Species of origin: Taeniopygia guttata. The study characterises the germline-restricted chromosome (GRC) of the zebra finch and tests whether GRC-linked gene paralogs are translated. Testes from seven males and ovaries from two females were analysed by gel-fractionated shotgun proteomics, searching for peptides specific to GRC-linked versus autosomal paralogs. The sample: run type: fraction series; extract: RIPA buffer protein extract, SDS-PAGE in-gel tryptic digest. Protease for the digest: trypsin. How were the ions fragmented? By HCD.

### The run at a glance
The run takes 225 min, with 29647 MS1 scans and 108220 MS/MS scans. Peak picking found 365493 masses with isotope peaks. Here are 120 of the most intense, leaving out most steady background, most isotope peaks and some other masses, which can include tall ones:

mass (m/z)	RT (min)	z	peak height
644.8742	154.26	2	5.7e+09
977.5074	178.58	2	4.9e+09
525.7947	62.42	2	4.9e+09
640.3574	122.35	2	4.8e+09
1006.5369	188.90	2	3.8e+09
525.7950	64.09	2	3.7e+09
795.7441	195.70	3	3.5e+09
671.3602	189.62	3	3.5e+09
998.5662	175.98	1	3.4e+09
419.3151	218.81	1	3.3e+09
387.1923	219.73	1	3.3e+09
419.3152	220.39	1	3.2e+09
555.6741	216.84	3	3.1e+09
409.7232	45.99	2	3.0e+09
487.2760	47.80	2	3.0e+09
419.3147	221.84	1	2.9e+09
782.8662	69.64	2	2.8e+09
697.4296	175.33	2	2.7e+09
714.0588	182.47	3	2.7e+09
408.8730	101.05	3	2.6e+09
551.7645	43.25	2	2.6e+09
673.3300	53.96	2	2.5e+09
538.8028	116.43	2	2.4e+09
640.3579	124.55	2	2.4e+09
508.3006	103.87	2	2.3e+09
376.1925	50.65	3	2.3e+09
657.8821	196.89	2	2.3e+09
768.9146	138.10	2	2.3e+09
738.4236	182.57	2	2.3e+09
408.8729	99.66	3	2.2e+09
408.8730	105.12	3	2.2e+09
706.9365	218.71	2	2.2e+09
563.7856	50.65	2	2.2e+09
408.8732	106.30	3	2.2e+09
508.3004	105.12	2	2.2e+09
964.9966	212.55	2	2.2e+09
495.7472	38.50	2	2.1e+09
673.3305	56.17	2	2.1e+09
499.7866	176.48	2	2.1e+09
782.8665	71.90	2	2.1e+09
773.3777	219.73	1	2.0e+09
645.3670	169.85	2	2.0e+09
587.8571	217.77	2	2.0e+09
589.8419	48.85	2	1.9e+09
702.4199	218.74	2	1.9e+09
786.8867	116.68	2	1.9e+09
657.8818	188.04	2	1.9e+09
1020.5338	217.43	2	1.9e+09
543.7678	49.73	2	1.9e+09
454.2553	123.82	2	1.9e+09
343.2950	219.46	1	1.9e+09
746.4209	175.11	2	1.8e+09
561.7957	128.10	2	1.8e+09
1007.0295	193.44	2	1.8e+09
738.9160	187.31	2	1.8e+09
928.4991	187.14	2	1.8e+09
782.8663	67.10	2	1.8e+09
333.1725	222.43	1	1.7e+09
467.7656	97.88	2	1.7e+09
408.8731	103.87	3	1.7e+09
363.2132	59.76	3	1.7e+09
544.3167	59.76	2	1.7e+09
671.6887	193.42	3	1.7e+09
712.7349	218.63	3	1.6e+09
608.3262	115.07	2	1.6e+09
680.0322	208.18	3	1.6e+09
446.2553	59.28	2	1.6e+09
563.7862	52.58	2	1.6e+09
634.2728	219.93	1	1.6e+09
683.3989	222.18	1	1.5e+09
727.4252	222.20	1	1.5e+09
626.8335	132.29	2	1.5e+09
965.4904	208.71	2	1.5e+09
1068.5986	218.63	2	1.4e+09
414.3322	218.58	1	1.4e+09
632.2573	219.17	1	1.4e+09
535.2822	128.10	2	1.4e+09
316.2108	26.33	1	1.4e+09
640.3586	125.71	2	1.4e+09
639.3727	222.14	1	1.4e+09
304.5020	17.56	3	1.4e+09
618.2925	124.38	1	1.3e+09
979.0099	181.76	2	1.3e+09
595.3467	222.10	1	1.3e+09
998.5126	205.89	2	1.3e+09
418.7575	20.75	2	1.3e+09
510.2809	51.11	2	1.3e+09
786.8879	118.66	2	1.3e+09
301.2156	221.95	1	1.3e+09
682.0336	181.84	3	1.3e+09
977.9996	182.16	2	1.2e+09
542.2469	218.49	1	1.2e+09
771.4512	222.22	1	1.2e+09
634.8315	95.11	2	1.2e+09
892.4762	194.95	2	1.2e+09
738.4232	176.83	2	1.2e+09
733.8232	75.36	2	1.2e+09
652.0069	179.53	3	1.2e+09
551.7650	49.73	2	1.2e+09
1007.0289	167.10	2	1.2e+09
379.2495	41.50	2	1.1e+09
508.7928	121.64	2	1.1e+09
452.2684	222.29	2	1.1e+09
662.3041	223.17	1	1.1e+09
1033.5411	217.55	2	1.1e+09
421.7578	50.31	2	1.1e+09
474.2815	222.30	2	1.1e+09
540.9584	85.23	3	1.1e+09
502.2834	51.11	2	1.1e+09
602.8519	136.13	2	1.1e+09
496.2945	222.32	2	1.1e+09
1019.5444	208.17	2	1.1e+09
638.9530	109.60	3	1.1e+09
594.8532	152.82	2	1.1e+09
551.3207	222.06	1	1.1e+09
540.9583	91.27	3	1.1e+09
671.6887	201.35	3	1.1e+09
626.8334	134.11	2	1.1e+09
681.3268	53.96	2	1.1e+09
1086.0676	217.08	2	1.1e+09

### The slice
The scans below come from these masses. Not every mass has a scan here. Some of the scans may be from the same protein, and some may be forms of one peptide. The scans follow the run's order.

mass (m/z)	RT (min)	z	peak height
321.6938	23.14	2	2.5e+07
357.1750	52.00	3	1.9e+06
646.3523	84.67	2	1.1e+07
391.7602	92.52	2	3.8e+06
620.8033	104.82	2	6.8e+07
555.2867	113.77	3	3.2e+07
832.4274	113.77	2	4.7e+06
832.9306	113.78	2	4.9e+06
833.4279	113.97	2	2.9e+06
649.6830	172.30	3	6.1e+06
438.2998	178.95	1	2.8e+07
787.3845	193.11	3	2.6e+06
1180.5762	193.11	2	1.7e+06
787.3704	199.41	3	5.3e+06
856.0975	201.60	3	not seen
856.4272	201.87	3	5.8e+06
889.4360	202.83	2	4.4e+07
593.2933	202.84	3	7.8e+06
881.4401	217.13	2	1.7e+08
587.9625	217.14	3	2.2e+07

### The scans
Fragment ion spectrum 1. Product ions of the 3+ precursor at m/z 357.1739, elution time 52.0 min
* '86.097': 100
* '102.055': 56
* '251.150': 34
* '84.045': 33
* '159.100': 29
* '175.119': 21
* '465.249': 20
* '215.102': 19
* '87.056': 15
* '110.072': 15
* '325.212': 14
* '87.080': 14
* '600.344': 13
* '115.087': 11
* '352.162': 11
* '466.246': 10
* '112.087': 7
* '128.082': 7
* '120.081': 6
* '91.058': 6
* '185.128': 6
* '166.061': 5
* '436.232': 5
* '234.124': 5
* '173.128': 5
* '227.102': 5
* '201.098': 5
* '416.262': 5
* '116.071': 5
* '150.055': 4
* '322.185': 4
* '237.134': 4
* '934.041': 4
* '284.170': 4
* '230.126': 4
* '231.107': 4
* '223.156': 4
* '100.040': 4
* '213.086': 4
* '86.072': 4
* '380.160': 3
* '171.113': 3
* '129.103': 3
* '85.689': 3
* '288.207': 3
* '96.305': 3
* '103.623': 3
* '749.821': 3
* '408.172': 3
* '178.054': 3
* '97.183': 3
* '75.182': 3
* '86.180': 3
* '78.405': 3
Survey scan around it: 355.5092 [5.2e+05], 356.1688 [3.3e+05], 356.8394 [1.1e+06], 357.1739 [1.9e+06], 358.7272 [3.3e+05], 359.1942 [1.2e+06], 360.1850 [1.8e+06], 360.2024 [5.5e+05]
ID: unidentified

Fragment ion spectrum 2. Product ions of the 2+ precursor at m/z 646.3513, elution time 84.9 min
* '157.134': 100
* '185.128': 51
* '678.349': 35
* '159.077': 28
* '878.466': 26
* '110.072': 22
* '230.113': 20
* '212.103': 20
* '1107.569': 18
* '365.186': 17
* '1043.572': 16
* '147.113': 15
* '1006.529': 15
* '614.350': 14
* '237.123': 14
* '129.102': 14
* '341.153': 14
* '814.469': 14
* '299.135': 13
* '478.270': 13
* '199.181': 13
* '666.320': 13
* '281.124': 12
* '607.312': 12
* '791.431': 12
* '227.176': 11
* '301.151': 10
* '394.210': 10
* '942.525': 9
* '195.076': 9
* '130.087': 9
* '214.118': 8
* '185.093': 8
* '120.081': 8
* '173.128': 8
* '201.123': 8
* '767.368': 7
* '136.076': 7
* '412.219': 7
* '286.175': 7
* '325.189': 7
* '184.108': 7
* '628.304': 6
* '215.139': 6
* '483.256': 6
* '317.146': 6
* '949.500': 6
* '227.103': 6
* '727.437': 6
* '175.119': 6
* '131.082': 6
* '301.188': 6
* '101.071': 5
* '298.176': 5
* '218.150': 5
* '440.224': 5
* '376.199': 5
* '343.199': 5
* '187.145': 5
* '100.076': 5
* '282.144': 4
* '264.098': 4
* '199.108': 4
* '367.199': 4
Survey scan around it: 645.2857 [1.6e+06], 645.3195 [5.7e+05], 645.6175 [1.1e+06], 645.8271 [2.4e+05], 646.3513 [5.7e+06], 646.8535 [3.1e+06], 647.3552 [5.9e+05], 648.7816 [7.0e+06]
ID: AITGASLAEIM(+15.99)AK
Chance of being right: 0.99
Fragment assignments:
147.113 y1
218.150 y2
365.186 y3
478.270 y4
607.312 y5
678.349 y6
791.431 y7
878.466 y8
949.500 y9
1006.529 y10
1107.569 y11
185.128 b2
286.175 b3
343.199 b4
614.350 b7
129.102 y1-H2O
130.087 y1-NH3
201.123 y2-NH3
301.188 y3-CH4SO
727.437 y7-CH4SO
814.469 y8-CH4SO
942.525 y10-CH4SO
1043.572 y11-CH4SO
325.189 b4-H2O
483.256 b6-H2O
157.134 a2
131.082 int TG-CO
159.077 int TG
187.145 int IT-CO
212.103 int TGA-H2O
215.139 int IT
230.113 int TGA
317.146 int TGAS

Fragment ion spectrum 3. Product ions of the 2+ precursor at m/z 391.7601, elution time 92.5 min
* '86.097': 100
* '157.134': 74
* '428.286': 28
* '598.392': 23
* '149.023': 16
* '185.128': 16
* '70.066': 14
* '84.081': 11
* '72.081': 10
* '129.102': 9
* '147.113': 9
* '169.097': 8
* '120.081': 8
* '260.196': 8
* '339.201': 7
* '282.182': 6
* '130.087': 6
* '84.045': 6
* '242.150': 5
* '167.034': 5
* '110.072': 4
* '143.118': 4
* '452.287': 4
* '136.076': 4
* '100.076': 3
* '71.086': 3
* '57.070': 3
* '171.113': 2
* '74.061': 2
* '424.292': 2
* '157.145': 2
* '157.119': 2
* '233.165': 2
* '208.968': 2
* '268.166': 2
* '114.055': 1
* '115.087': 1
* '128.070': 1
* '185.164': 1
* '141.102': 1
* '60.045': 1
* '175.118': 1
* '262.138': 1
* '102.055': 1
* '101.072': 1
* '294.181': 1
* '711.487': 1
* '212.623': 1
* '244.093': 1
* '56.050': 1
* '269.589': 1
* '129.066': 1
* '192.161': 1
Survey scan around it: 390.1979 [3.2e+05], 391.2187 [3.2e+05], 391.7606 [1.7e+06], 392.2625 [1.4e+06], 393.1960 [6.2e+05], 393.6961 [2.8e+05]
ID: ALGLPALK
Chance of being right: 0.95
Fragment assignments:
147.113 y1
260.196 y2
428.286 y4
598.392 y6
185.128 b2
242.150 b3
452.287 b5
129.102 y1-H2O
130.087 y1-NH3
157.134 a2
424.292 a5
141.102 int PA-CO
143.118 int LG-CO
169.097 int PA
171.113 int LG
268.166 int GLP
282.182 int LPA
339.201 int GLPA
70.066 immonium P
84.081 immonium K-NH3
86.097 immonium L/I

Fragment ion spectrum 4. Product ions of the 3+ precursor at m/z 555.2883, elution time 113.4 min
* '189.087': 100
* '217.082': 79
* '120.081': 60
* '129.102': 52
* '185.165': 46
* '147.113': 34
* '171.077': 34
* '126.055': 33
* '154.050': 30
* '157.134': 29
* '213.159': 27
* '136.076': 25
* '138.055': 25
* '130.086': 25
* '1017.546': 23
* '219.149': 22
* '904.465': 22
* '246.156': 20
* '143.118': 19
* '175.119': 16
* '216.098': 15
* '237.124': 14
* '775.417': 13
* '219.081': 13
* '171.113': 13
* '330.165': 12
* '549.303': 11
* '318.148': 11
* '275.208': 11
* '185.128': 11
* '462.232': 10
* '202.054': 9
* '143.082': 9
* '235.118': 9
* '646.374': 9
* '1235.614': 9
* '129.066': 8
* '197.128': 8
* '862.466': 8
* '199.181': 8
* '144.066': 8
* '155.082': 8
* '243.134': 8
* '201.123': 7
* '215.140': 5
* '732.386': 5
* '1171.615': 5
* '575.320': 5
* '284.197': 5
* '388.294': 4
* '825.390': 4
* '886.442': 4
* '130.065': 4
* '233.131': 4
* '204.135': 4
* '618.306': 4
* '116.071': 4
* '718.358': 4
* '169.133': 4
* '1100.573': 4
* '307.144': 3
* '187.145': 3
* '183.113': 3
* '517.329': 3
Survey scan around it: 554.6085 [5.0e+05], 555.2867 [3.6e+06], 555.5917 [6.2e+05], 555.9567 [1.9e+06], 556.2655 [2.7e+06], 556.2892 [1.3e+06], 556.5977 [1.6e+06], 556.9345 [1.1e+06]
ID: SELVAM(+15.99)LEEEELKK
Chance of being right: 0.99
Fragment assignments:
147.113 y1
275.208 y2
388.294 y3
517.329 y4
646.374 y5
775.417 y6
904.465 y7
1017.546 y8
1235.614 y10
618.306 y10^2
217.082 b2
330.165 b3
129.102 y1-H2O
130.086 y1-NH3
886.442 y7-H2O
1171.615 y10-CH4SO
189.087 a2
284.197 int LVA
318.148 int VAM(+15.99)

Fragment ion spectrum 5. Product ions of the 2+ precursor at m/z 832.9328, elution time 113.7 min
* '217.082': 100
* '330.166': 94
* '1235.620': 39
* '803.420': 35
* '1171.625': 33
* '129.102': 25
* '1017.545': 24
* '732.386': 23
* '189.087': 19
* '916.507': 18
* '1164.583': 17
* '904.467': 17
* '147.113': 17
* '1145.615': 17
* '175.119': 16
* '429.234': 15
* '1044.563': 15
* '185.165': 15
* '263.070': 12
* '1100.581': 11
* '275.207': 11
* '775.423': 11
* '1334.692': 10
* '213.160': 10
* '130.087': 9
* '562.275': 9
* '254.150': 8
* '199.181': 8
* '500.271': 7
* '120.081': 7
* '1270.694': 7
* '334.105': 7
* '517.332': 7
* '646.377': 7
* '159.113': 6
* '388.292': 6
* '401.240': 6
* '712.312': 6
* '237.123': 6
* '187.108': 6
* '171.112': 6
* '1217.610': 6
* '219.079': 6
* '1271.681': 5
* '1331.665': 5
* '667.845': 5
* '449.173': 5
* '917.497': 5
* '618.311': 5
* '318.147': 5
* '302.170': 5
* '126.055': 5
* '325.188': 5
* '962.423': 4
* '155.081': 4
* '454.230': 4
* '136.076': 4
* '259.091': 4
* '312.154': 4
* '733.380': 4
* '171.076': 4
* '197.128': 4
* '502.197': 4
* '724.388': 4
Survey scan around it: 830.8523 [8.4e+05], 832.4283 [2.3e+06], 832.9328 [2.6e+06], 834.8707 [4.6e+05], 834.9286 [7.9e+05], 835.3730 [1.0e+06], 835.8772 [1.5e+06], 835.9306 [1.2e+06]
ID: SELVAM(+15.99)LEEEELKK isolated at M+1
Chance of being right: 0.99
Fragment assignments:
147.113 y1
275.207 y2
388.292 y3
517.332 y4
646.377 y5
775.423 y6
904.467 y7
1017.545 y8
1164.583 y9
1235.620 y10
618.311 y10^2
1334.692 y11
667.845 y11^2
724.388 y12^2
217.082 b2
330.166 b3
429.234 b4
500.271 b5
129.102 y1-H2O
130.087 y1-NH3
1100.581 y9-CH4SO
1171.625 y10-CH4SO
1217.610 y10-H2O
1270.694 y11-CH4SO
312.154 b3-H2O
189.087 a2
302.170 a3
401.240 a4
171.112 int VA
185.165 int LV-CO
213.160 int LV
219.079 int AM(+15.99)
259.091 int EE
318.147 int VAM(+15.99)

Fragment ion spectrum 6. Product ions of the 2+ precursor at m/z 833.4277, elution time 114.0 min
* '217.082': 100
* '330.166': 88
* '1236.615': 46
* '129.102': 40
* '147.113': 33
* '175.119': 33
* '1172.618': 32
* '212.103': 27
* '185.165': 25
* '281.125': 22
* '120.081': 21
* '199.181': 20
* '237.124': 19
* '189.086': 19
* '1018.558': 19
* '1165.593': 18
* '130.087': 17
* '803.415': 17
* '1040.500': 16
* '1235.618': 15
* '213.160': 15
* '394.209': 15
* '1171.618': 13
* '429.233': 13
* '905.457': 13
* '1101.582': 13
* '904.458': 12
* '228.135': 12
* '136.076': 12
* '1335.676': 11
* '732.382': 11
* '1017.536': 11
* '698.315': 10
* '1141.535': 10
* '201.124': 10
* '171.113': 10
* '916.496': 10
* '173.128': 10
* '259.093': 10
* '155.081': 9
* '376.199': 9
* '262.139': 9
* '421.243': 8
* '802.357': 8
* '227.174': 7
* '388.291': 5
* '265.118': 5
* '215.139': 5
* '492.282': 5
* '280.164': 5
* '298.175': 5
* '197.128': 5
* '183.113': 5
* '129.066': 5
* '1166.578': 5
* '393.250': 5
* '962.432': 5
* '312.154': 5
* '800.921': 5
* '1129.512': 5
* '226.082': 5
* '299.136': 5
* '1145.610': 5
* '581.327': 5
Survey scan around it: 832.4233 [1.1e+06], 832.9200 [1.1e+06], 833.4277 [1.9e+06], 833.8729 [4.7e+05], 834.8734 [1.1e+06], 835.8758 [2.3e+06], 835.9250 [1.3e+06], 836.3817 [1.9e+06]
ID: SELVAM(+15.99)LEEEELKK isolated at M+2
Chance of being right: 0.99
Fragment assignments:
147.113 y1
388.291 y3
904.458 y7
1017.536 y8
1235.618 y10
217.082 b2
330.166 b3
429.233 b4
129.102 y1-H2O
130.087 y1-NH3
1171.618 y10-CH4SO
312.154 b3-H2O
1129.512 b10-H2O
189.086 a2
905.457 y7 M+1
1172.618 y10-CH4SO M+1
1236.615 y10 M+1

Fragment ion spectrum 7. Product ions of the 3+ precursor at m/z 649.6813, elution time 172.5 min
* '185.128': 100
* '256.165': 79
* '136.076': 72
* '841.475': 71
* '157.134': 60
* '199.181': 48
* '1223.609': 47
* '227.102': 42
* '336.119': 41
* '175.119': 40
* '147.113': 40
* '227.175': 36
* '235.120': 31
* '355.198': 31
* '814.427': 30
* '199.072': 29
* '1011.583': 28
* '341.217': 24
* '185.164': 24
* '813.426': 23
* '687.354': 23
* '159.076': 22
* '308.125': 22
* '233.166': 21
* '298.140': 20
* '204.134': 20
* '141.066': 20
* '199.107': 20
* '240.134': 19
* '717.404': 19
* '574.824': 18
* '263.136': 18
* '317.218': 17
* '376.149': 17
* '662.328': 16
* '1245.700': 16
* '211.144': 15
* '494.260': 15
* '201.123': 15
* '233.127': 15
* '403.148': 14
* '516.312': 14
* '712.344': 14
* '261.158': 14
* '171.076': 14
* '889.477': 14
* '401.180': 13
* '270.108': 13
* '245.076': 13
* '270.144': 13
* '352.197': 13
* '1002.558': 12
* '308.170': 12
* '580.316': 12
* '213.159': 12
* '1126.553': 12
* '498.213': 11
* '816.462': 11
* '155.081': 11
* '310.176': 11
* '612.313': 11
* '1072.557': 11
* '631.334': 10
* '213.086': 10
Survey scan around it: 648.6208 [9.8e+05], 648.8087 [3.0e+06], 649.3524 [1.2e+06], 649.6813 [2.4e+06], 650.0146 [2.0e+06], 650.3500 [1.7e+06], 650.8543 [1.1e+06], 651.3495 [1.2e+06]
ID: GTEDIVSPHGIPLDLLDR
Chance of being right: 0.99
Fragment assignments:
175.119 y1
516.312 y4
631.334 y5
841.475 y7
1011.583 y9
574.824 y10^2
1245.700 y11
159.076 b2
403.148 b4
141.066 b2-H2O
270.108 b3-H2O
498.213 b5-H2O

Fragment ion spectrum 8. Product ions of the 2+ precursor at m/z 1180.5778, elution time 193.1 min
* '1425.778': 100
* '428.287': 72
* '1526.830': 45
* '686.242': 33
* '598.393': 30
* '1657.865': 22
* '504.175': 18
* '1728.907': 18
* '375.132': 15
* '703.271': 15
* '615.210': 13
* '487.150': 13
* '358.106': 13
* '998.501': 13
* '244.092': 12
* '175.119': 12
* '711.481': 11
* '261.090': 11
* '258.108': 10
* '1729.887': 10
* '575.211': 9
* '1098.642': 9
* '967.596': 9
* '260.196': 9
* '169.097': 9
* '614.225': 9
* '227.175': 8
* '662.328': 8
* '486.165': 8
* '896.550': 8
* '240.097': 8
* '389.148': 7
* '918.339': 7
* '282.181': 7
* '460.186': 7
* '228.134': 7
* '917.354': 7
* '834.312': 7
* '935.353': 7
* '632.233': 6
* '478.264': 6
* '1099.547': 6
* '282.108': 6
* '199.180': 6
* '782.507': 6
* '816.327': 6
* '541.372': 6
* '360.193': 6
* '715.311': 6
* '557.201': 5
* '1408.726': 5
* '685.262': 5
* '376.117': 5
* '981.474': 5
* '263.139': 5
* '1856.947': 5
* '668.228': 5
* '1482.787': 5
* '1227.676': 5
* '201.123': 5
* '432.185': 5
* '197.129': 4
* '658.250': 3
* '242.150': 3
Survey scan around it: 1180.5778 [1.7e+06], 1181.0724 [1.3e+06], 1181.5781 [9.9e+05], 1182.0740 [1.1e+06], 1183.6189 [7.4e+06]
Relative to scan 3, the neutral mass is about 1577.64 Da heavier. Recurring here: scan 3's y2, y4 and y6.
ID: QDMEQAMTPTEMANALGLPALK
Chance of being right: 0.90
Fragment assignments:
260.196 y2
428.287 y4
541.372 y5
598.393 y6
711.481 y7
782.507 y8
896.550 y9
967.596 y10
1098.642 y11
1227.676 y12
1425.778 y14
1526.830 y15
1657.865 y16
1728.907 y17
1856.947 y18
244.092 b2
375.132 b3
504.175 b4
632.233 b5
703.271 b6
834.312 b7
935.353 b8
358.106 b3-NH3
486.165 b4-H2O
487.150 b4-NH3
614.225 b5-H2O
615.210 b5-NH3
685.262 b6-H2O
686.242 b6-NH3
917.354 b8-H2O
918.339 b8-NH3
169.097 int PA
240.097 int EQ-H2O
242.150 int ALG
258.108 int EQ
261.090 int ME
282.181 int LPA
376.117 int DME
389.148 int MEQ
460.186 int MEQA

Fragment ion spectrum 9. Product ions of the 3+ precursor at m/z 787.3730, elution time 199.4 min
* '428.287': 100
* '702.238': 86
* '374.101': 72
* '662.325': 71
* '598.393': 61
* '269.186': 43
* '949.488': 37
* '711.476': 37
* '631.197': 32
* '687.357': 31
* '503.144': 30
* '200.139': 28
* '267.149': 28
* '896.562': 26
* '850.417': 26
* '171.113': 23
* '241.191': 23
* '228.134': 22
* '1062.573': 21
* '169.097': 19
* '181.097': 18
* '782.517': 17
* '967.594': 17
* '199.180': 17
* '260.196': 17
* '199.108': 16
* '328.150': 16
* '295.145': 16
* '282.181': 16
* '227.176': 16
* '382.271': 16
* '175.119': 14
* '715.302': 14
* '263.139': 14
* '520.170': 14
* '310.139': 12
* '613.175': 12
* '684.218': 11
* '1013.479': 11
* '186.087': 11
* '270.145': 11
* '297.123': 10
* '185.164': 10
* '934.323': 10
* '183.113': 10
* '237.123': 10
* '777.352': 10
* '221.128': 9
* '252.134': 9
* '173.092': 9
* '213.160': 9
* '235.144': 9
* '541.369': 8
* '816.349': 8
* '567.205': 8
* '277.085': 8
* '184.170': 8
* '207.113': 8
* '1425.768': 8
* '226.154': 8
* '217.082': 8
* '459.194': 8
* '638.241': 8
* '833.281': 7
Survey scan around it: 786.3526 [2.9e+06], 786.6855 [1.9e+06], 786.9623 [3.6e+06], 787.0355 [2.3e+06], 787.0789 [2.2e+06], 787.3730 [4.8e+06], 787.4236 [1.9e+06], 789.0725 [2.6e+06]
The same neutral mass as scan 8, at another charge, but 6 min later. Shared peaks include that scan's y4, y5, y6, y7, y8, y9, y10 and y14.
ID: QDMEQAMTPTEMANALGLPALK
Chance of being right: 0.90
Fragment assignments:
260.196 y2
428.287 y4
541.369 y5
598.393 y6
711.476 y7
782.517 y8
896.562 y9
967.594 y10
1425.768 y14
282.181 int LPA
310.139 int PTE-H2O
328.150 int PTE
459.194 int PTEM

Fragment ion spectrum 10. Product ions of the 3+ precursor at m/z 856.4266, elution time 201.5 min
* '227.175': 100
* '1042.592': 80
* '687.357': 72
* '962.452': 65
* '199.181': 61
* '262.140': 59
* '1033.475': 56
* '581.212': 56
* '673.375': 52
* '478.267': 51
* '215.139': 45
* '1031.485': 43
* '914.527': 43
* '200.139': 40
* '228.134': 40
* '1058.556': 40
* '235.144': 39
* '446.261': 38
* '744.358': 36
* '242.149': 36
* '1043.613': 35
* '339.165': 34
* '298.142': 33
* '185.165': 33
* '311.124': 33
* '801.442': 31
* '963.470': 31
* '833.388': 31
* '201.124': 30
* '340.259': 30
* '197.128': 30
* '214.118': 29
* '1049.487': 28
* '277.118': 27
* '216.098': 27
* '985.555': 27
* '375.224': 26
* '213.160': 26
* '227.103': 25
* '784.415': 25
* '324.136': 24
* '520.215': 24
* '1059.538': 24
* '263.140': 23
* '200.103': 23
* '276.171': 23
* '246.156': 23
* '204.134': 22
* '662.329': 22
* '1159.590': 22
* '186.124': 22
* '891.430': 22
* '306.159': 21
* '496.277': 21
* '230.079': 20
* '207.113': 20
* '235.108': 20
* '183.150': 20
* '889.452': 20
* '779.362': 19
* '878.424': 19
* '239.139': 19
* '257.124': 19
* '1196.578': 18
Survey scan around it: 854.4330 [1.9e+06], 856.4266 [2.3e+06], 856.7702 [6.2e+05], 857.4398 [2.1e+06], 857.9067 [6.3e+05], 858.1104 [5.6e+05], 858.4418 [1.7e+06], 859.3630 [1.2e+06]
ID: LPEFQEFASFEAQ(+0.98)GALQNLAIDK
Chance of being right: 0.55
Not ruled out: LPEFQEFASFEAQGALQNLAIDK isolated at M+1 (confidence 0.30)
Fragment assignments for the leading candidate:
262.140 y2
375.224 y3
446.261 y4
673.375 y6
801.442 y7
914.527 y8
985.555 y9
1042.592 y10
744.358 b6
891.430 b7
962.452 b8
1049.487 b9
1196.578 b10
784.415 y7-NH3
1031.485 b9-H2O
183.150 a2
242.149 int GAL

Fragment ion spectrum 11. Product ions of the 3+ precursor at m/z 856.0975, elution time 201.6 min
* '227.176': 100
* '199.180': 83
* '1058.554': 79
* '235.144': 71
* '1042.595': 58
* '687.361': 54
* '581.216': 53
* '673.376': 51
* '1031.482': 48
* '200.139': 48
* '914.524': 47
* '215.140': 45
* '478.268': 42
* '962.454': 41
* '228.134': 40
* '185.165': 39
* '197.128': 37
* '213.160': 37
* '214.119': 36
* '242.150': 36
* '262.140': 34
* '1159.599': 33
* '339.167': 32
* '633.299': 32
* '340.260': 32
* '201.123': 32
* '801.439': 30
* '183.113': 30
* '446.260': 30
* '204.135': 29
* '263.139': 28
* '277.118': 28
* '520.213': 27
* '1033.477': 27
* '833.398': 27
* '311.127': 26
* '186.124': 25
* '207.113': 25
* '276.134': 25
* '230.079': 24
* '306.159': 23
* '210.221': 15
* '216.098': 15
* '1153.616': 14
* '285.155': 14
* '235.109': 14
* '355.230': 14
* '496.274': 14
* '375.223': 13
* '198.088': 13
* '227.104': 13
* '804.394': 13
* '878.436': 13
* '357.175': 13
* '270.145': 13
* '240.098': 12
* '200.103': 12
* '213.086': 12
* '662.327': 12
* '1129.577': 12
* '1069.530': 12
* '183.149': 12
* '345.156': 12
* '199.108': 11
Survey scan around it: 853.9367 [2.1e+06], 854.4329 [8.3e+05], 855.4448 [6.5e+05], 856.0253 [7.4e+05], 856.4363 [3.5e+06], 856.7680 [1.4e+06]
ID: LPEFQEFASFEAQGALQNLAIDK
Chance of being right: 0.90
Fragment assignments:
262.140 y2
375.223 y3
446.260 y4
673.376 y6
801.439 y7
914.524 y8
1042.595 y10
962.454 b8
1153.616 y11-NH3
1031.482 b9-H2O
183.149 a2

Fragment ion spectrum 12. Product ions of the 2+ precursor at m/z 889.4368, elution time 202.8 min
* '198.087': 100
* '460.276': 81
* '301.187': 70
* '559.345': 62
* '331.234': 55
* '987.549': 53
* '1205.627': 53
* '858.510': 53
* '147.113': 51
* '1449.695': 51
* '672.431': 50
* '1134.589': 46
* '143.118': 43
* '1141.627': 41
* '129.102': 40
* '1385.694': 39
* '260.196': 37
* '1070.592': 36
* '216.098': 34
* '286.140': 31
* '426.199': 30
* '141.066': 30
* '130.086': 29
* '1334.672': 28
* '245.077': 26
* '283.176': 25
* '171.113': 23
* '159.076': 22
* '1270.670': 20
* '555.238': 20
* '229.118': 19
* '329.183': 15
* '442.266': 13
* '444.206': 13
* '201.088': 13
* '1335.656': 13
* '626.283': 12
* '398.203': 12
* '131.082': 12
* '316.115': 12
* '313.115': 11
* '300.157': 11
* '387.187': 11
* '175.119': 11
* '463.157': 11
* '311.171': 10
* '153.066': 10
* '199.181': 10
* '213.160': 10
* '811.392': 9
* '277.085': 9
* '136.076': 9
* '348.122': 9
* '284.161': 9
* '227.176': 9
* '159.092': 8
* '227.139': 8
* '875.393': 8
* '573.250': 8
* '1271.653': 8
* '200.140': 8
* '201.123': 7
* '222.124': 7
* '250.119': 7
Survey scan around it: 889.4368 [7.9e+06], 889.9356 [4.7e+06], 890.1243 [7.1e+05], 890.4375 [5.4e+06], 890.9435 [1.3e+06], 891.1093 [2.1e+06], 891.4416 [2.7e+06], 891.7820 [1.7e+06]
ID: GTGLDEAM(+15.99)EWLVEALK
Chance of being right: 0.99
Fragment assignments:
147.113 y1
260.196 y2
331.234 y3
460.276 y4
559.345 y5
672.431 y6
858.510 y7
987.549 y8
1134.589 y9
1205.627 y10
1334.672 y11
1449.695 y12
159.076 b2
216.098 b3
329.183 b4
444.206 b5
573.250 b6
129.102 y1-H2O
130.086 y1-NH3
442.266 y4-H2O
1070.592 y9-CH4SO
1141.627 y10-CH4SO
1270.670 y11-CH4SO
1385.694 y12-CH4SO
141.066 b2-H2O
198.087 b3-H2O
311.171 b4-H2O
426.199 b5-H2O
555.238 b6-H2O
626.283 b7-H2O
131.082 a2
301.187 a4
143.118 int GL-CO
171.113 int GL
201.088 int EA
201.123 int LD-CO
213.160 int LV
229.118 int LD
245.077 int DE
277.085 int M(+15.99)E
286.140 int GLD
300.157 int VEA
316.115 int DEA
348.122 int EAM(+15.99)
387.187 int TGLD
159.092 immonium W

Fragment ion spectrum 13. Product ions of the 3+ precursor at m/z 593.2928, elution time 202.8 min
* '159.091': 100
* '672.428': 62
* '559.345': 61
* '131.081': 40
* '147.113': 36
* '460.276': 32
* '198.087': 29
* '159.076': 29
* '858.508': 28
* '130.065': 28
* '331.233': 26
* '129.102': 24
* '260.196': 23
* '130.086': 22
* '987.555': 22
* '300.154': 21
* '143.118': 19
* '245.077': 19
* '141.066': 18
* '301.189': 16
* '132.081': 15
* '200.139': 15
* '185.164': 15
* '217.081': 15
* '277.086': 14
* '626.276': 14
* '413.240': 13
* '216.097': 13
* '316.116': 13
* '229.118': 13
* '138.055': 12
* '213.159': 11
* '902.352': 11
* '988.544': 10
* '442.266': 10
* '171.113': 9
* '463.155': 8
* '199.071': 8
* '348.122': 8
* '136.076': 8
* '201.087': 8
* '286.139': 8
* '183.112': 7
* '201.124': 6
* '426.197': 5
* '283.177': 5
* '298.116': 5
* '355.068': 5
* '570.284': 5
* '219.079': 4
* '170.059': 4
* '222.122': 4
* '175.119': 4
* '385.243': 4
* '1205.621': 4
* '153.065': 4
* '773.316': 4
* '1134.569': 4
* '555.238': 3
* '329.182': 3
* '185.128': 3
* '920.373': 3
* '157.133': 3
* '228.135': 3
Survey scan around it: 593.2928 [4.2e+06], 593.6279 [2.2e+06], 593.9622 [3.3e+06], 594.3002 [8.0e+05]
The same neutral mass as scan 12, at another charge and at about the same time. The peaks in common include that scan's y2, y3, y4, y5, y6, y7, y8 and y10.
ID: GTGLDEAM(+15.99)EWLVEALK
Chance of being right: 0.99
Fragment assignments:
147.113 y1
260.196 y2
331.233 y3
460.276 y4
559.345 y5
672.428 y6
858.508 y7
987.555 y8
1205.621 y10
159.076 b2
216.097 b3
329.182 b4
920.373 b9
129.102 y1-H2O
130.086 y1-NH3
442.266 y4-H2O
141.066 b2-H2O
198.087 b3-H2O
426.197 b5-H2O
555.238 b6-H2O
626.276 b7-H2O
773.316 b8-H2O
902.352 b9-H2O
131.081 a2
301.189 a4
143.118 int GL-CO
157.133 int AL-CO
171.113 int GL
185.128 int AL
185.164 int LV-CO
201.087 int EA
201.124 int LD-CO
213.159 int LV
217.081 int DE-CO
219.079 int AM(+15.99)
229.118 int LD
245.077 int DE
277.086 int M(+15.99)E
286.139 int GLD
300.154 int VEA
316.116 int DEA
348.122 int EAM(+15.99)
413.240 int LVEA
159.091 immonium W

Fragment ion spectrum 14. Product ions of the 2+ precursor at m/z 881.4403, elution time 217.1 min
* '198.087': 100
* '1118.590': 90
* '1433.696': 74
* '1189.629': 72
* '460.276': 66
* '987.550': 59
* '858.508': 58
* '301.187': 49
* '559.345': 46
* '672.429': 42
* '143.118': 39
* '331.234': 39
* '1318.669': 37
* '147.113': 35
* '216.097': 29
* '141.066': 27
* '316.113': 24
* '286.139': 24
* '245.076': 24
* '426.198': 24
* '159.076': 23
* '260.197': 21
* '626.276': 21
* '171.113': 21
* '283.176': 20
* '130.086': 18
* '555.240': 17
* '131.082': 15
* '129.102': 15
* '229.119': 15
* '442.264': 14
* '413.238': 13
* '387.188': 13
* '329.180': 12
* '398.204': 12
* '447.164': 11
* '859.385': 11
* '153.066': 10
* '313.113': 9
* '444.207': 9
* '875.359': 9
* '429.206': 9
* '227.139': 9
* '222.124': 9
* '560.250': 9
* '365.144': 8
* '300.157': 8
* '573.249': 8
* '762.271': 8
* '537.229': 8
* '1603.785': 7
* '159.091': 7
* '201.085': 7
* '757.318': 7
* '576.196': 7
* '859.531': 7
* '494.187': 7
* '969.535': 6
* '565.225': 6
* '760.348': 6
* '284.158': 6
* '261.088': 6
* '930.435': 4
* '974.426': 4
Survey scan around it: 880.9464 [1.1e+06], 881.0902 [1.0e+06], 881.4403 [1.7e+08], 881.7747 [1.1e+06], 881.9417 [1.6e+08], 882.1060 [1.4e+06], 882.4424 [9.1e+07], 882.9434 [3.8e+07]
Compared with scan 13, this peptide measures about 15.99 Da lighter. Recurring here: scan 13's y1, y2, y3, y4, y5, y6, y7 and y8. Moved by the same mass: scan 13's y10 to 1189.629.
ID: GTGLDEAMEWLVEALK
Chance of being right: 0.99
Fragment assignments:
147.113 y1
260.197 y2
331.234 y3
460.276 y4
559.345 y5
672.429 y6
858.508 y7
987.550 y8
1118.590 y9
1189.629 y10
1318.669 y11
1433.696 y12
159.076 b2
216.097 b3
329.180 b4
444.207 b5
573.249 b6
129.102 y1-H2O
130.086 y1-NH3
442.264 y4-H2O
969.535 y8-H2O
141.066 b2-H2O
198.087 b3-H2O
426.198 b5-H2O
555.240 b6-H2O
626.276 b7-H2O
757.318 b8-H2O
131.082 a2
301.187 a4
143.118 int GL-CO
171.113 int GL
201.085 int EA
229.119 int LD
245.076 int DE
261.088 int ME
286.139 int GLD
300.157 int VEA
316.113 int DEA
387.188 int TGLD
413.238 int LVEA
560.250 int MEWL
159.091 immonium W

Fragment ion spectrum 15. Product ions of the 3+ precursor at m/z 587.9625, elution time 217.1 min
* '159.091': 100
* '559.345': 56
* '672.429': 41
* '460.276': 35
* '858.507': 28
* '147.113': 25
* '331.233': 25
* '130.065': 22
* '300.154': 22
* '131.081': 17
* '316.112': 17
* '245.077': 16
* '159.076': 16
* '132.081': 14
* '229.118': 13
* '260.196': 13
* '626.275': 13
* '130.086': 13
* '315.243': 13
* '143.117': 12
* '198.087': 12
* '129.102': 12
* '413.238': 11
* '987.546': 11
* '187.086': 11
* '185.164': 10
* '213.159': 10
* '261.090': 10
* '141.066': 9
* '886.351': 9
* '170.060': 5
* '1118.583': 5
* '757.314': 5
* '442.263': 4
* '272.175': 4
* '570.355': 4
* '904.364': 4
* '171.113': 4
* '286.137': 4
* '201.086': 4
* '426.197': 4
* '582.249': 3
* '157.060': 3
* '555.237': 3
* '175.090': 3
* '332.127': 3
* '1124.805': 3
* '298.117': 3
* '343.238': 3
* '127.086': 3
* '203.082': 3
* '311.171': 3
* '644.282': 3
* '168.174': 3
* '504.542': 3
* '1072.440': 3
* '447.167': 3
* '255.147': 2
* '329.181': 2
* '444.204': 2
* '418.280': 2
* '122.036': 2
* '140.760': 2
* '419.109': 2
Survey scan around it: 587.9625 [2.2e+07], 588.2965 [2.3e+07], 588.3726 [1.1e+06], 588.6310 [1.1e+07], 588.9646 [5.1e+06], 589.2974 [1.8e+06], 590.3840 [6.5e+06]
Same neutral mass as scan 14, at another charge and at about the same time. Recurring here: scan 14's y2, y3, y4, y5, y6, y7, y8 and y9.
ID: GTGLDEAMEWLVEALK
Chance of being right: 0.99
Fragment assignments:
147.113 y1
260.196 y2
331.233 y3
460.276 y4
559.345 y5
672.429 y6
858.507 y7
987.546 y8
1118.583 y9
159.076 b2
329.181 b4
444.204 b5
644.282 b7
904.364 b9
129.102 y1-H2O
130.086 y1-NH3
442.263 y4-H2O
141.066 b2-H2O
198.087 b3-H2O
311.171 b4-H2O
426.197 b5-H2O
555.237 b6-H2O
626.275 b7-H2O
757.314 b8-H2O
886.351 b9-H2O
1072.440 b10-H2O
131.081 a2
143.117 int GL-CO
171.113 int GL
175.090 int AM-CO
185.164 int LV-CO
201.086 int EA
203.082 int AM
213.159 int LV
229.118 int LD
245.077 int DE
261.090 int ME
286.137 int GLD
300.154 int VEA
316.112 int DEA
332.127 int EAM
413.238 int LVEA
447.167 int MEW
159.091 immonium W

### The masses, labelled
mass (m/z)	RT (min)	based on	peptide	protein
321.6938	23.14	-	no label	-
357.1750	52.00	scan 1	no label	-
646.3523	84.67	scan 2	AITGASLAEIM(+15.99)AK	RPL24
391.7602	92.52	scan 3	ALGLPALK	ARL1
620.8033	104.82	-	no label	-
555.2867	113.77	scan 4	SELVAM(+15.99)LEEEELKK	ARL1
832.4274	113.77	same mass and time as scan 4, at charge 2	SELVAM(+15.99)LEEEELKK	ARL1
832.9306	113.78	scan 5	SELVAM(+15.99)LEEEELKK isolated at M+1	ARL1
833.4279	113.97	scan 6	SELVAM(+15.99)LEEEELKK isolated at M+2	ARL1
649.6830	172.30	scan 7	GTEDIVSPHGIPLDLLDR	RUVBL1
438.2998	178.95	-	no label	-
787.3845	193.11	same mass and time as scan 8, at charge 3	QDMEQAMTPTEMANALGLPALK	ARL1
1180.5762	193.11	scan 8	QDMEQAMTPTEMANALGLPALK	ARL1
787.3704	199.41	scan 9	QDMEQAMTPTEMANALGLPALK	ARL1
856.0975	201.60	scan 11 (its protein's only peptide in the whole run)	LPEFQEFASFEAQGALQNLAIDK	HLA class II histocompatibility antigen, DR alpha chain-like (A0A674HN04) (rests on one peptide)
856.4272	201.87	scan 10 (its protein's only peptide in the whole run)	LPEFQEFASFEAQ(+0.98)GALQNLAIDK (uncertain)	HLA class II histocompatibility antigen, DR alpha chain-like (A0A674HN04) (rests on one peptide)
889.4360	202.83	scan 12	GTGLDEAM(+15.99)EWLVEALK	ARL1
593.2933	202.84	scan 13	GTGLDEAM(+15.99)EWLVEALK	ARL1
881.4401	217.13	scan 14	GTGLDEAMEWLVEALK	ARL1
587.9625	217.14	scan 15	GTGLDEAMEWLVEALK	ARL1

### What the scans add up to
- Scans 3, 4, 5, 6, 8, 9, 12, 13, 14 and 15: 4 peptides of ADP-ribosylation factor-like protein 1 (ARL1, A0A674GYY5). These scans cover residues 105-118, 128-149 and 163-178 of its 181 residues.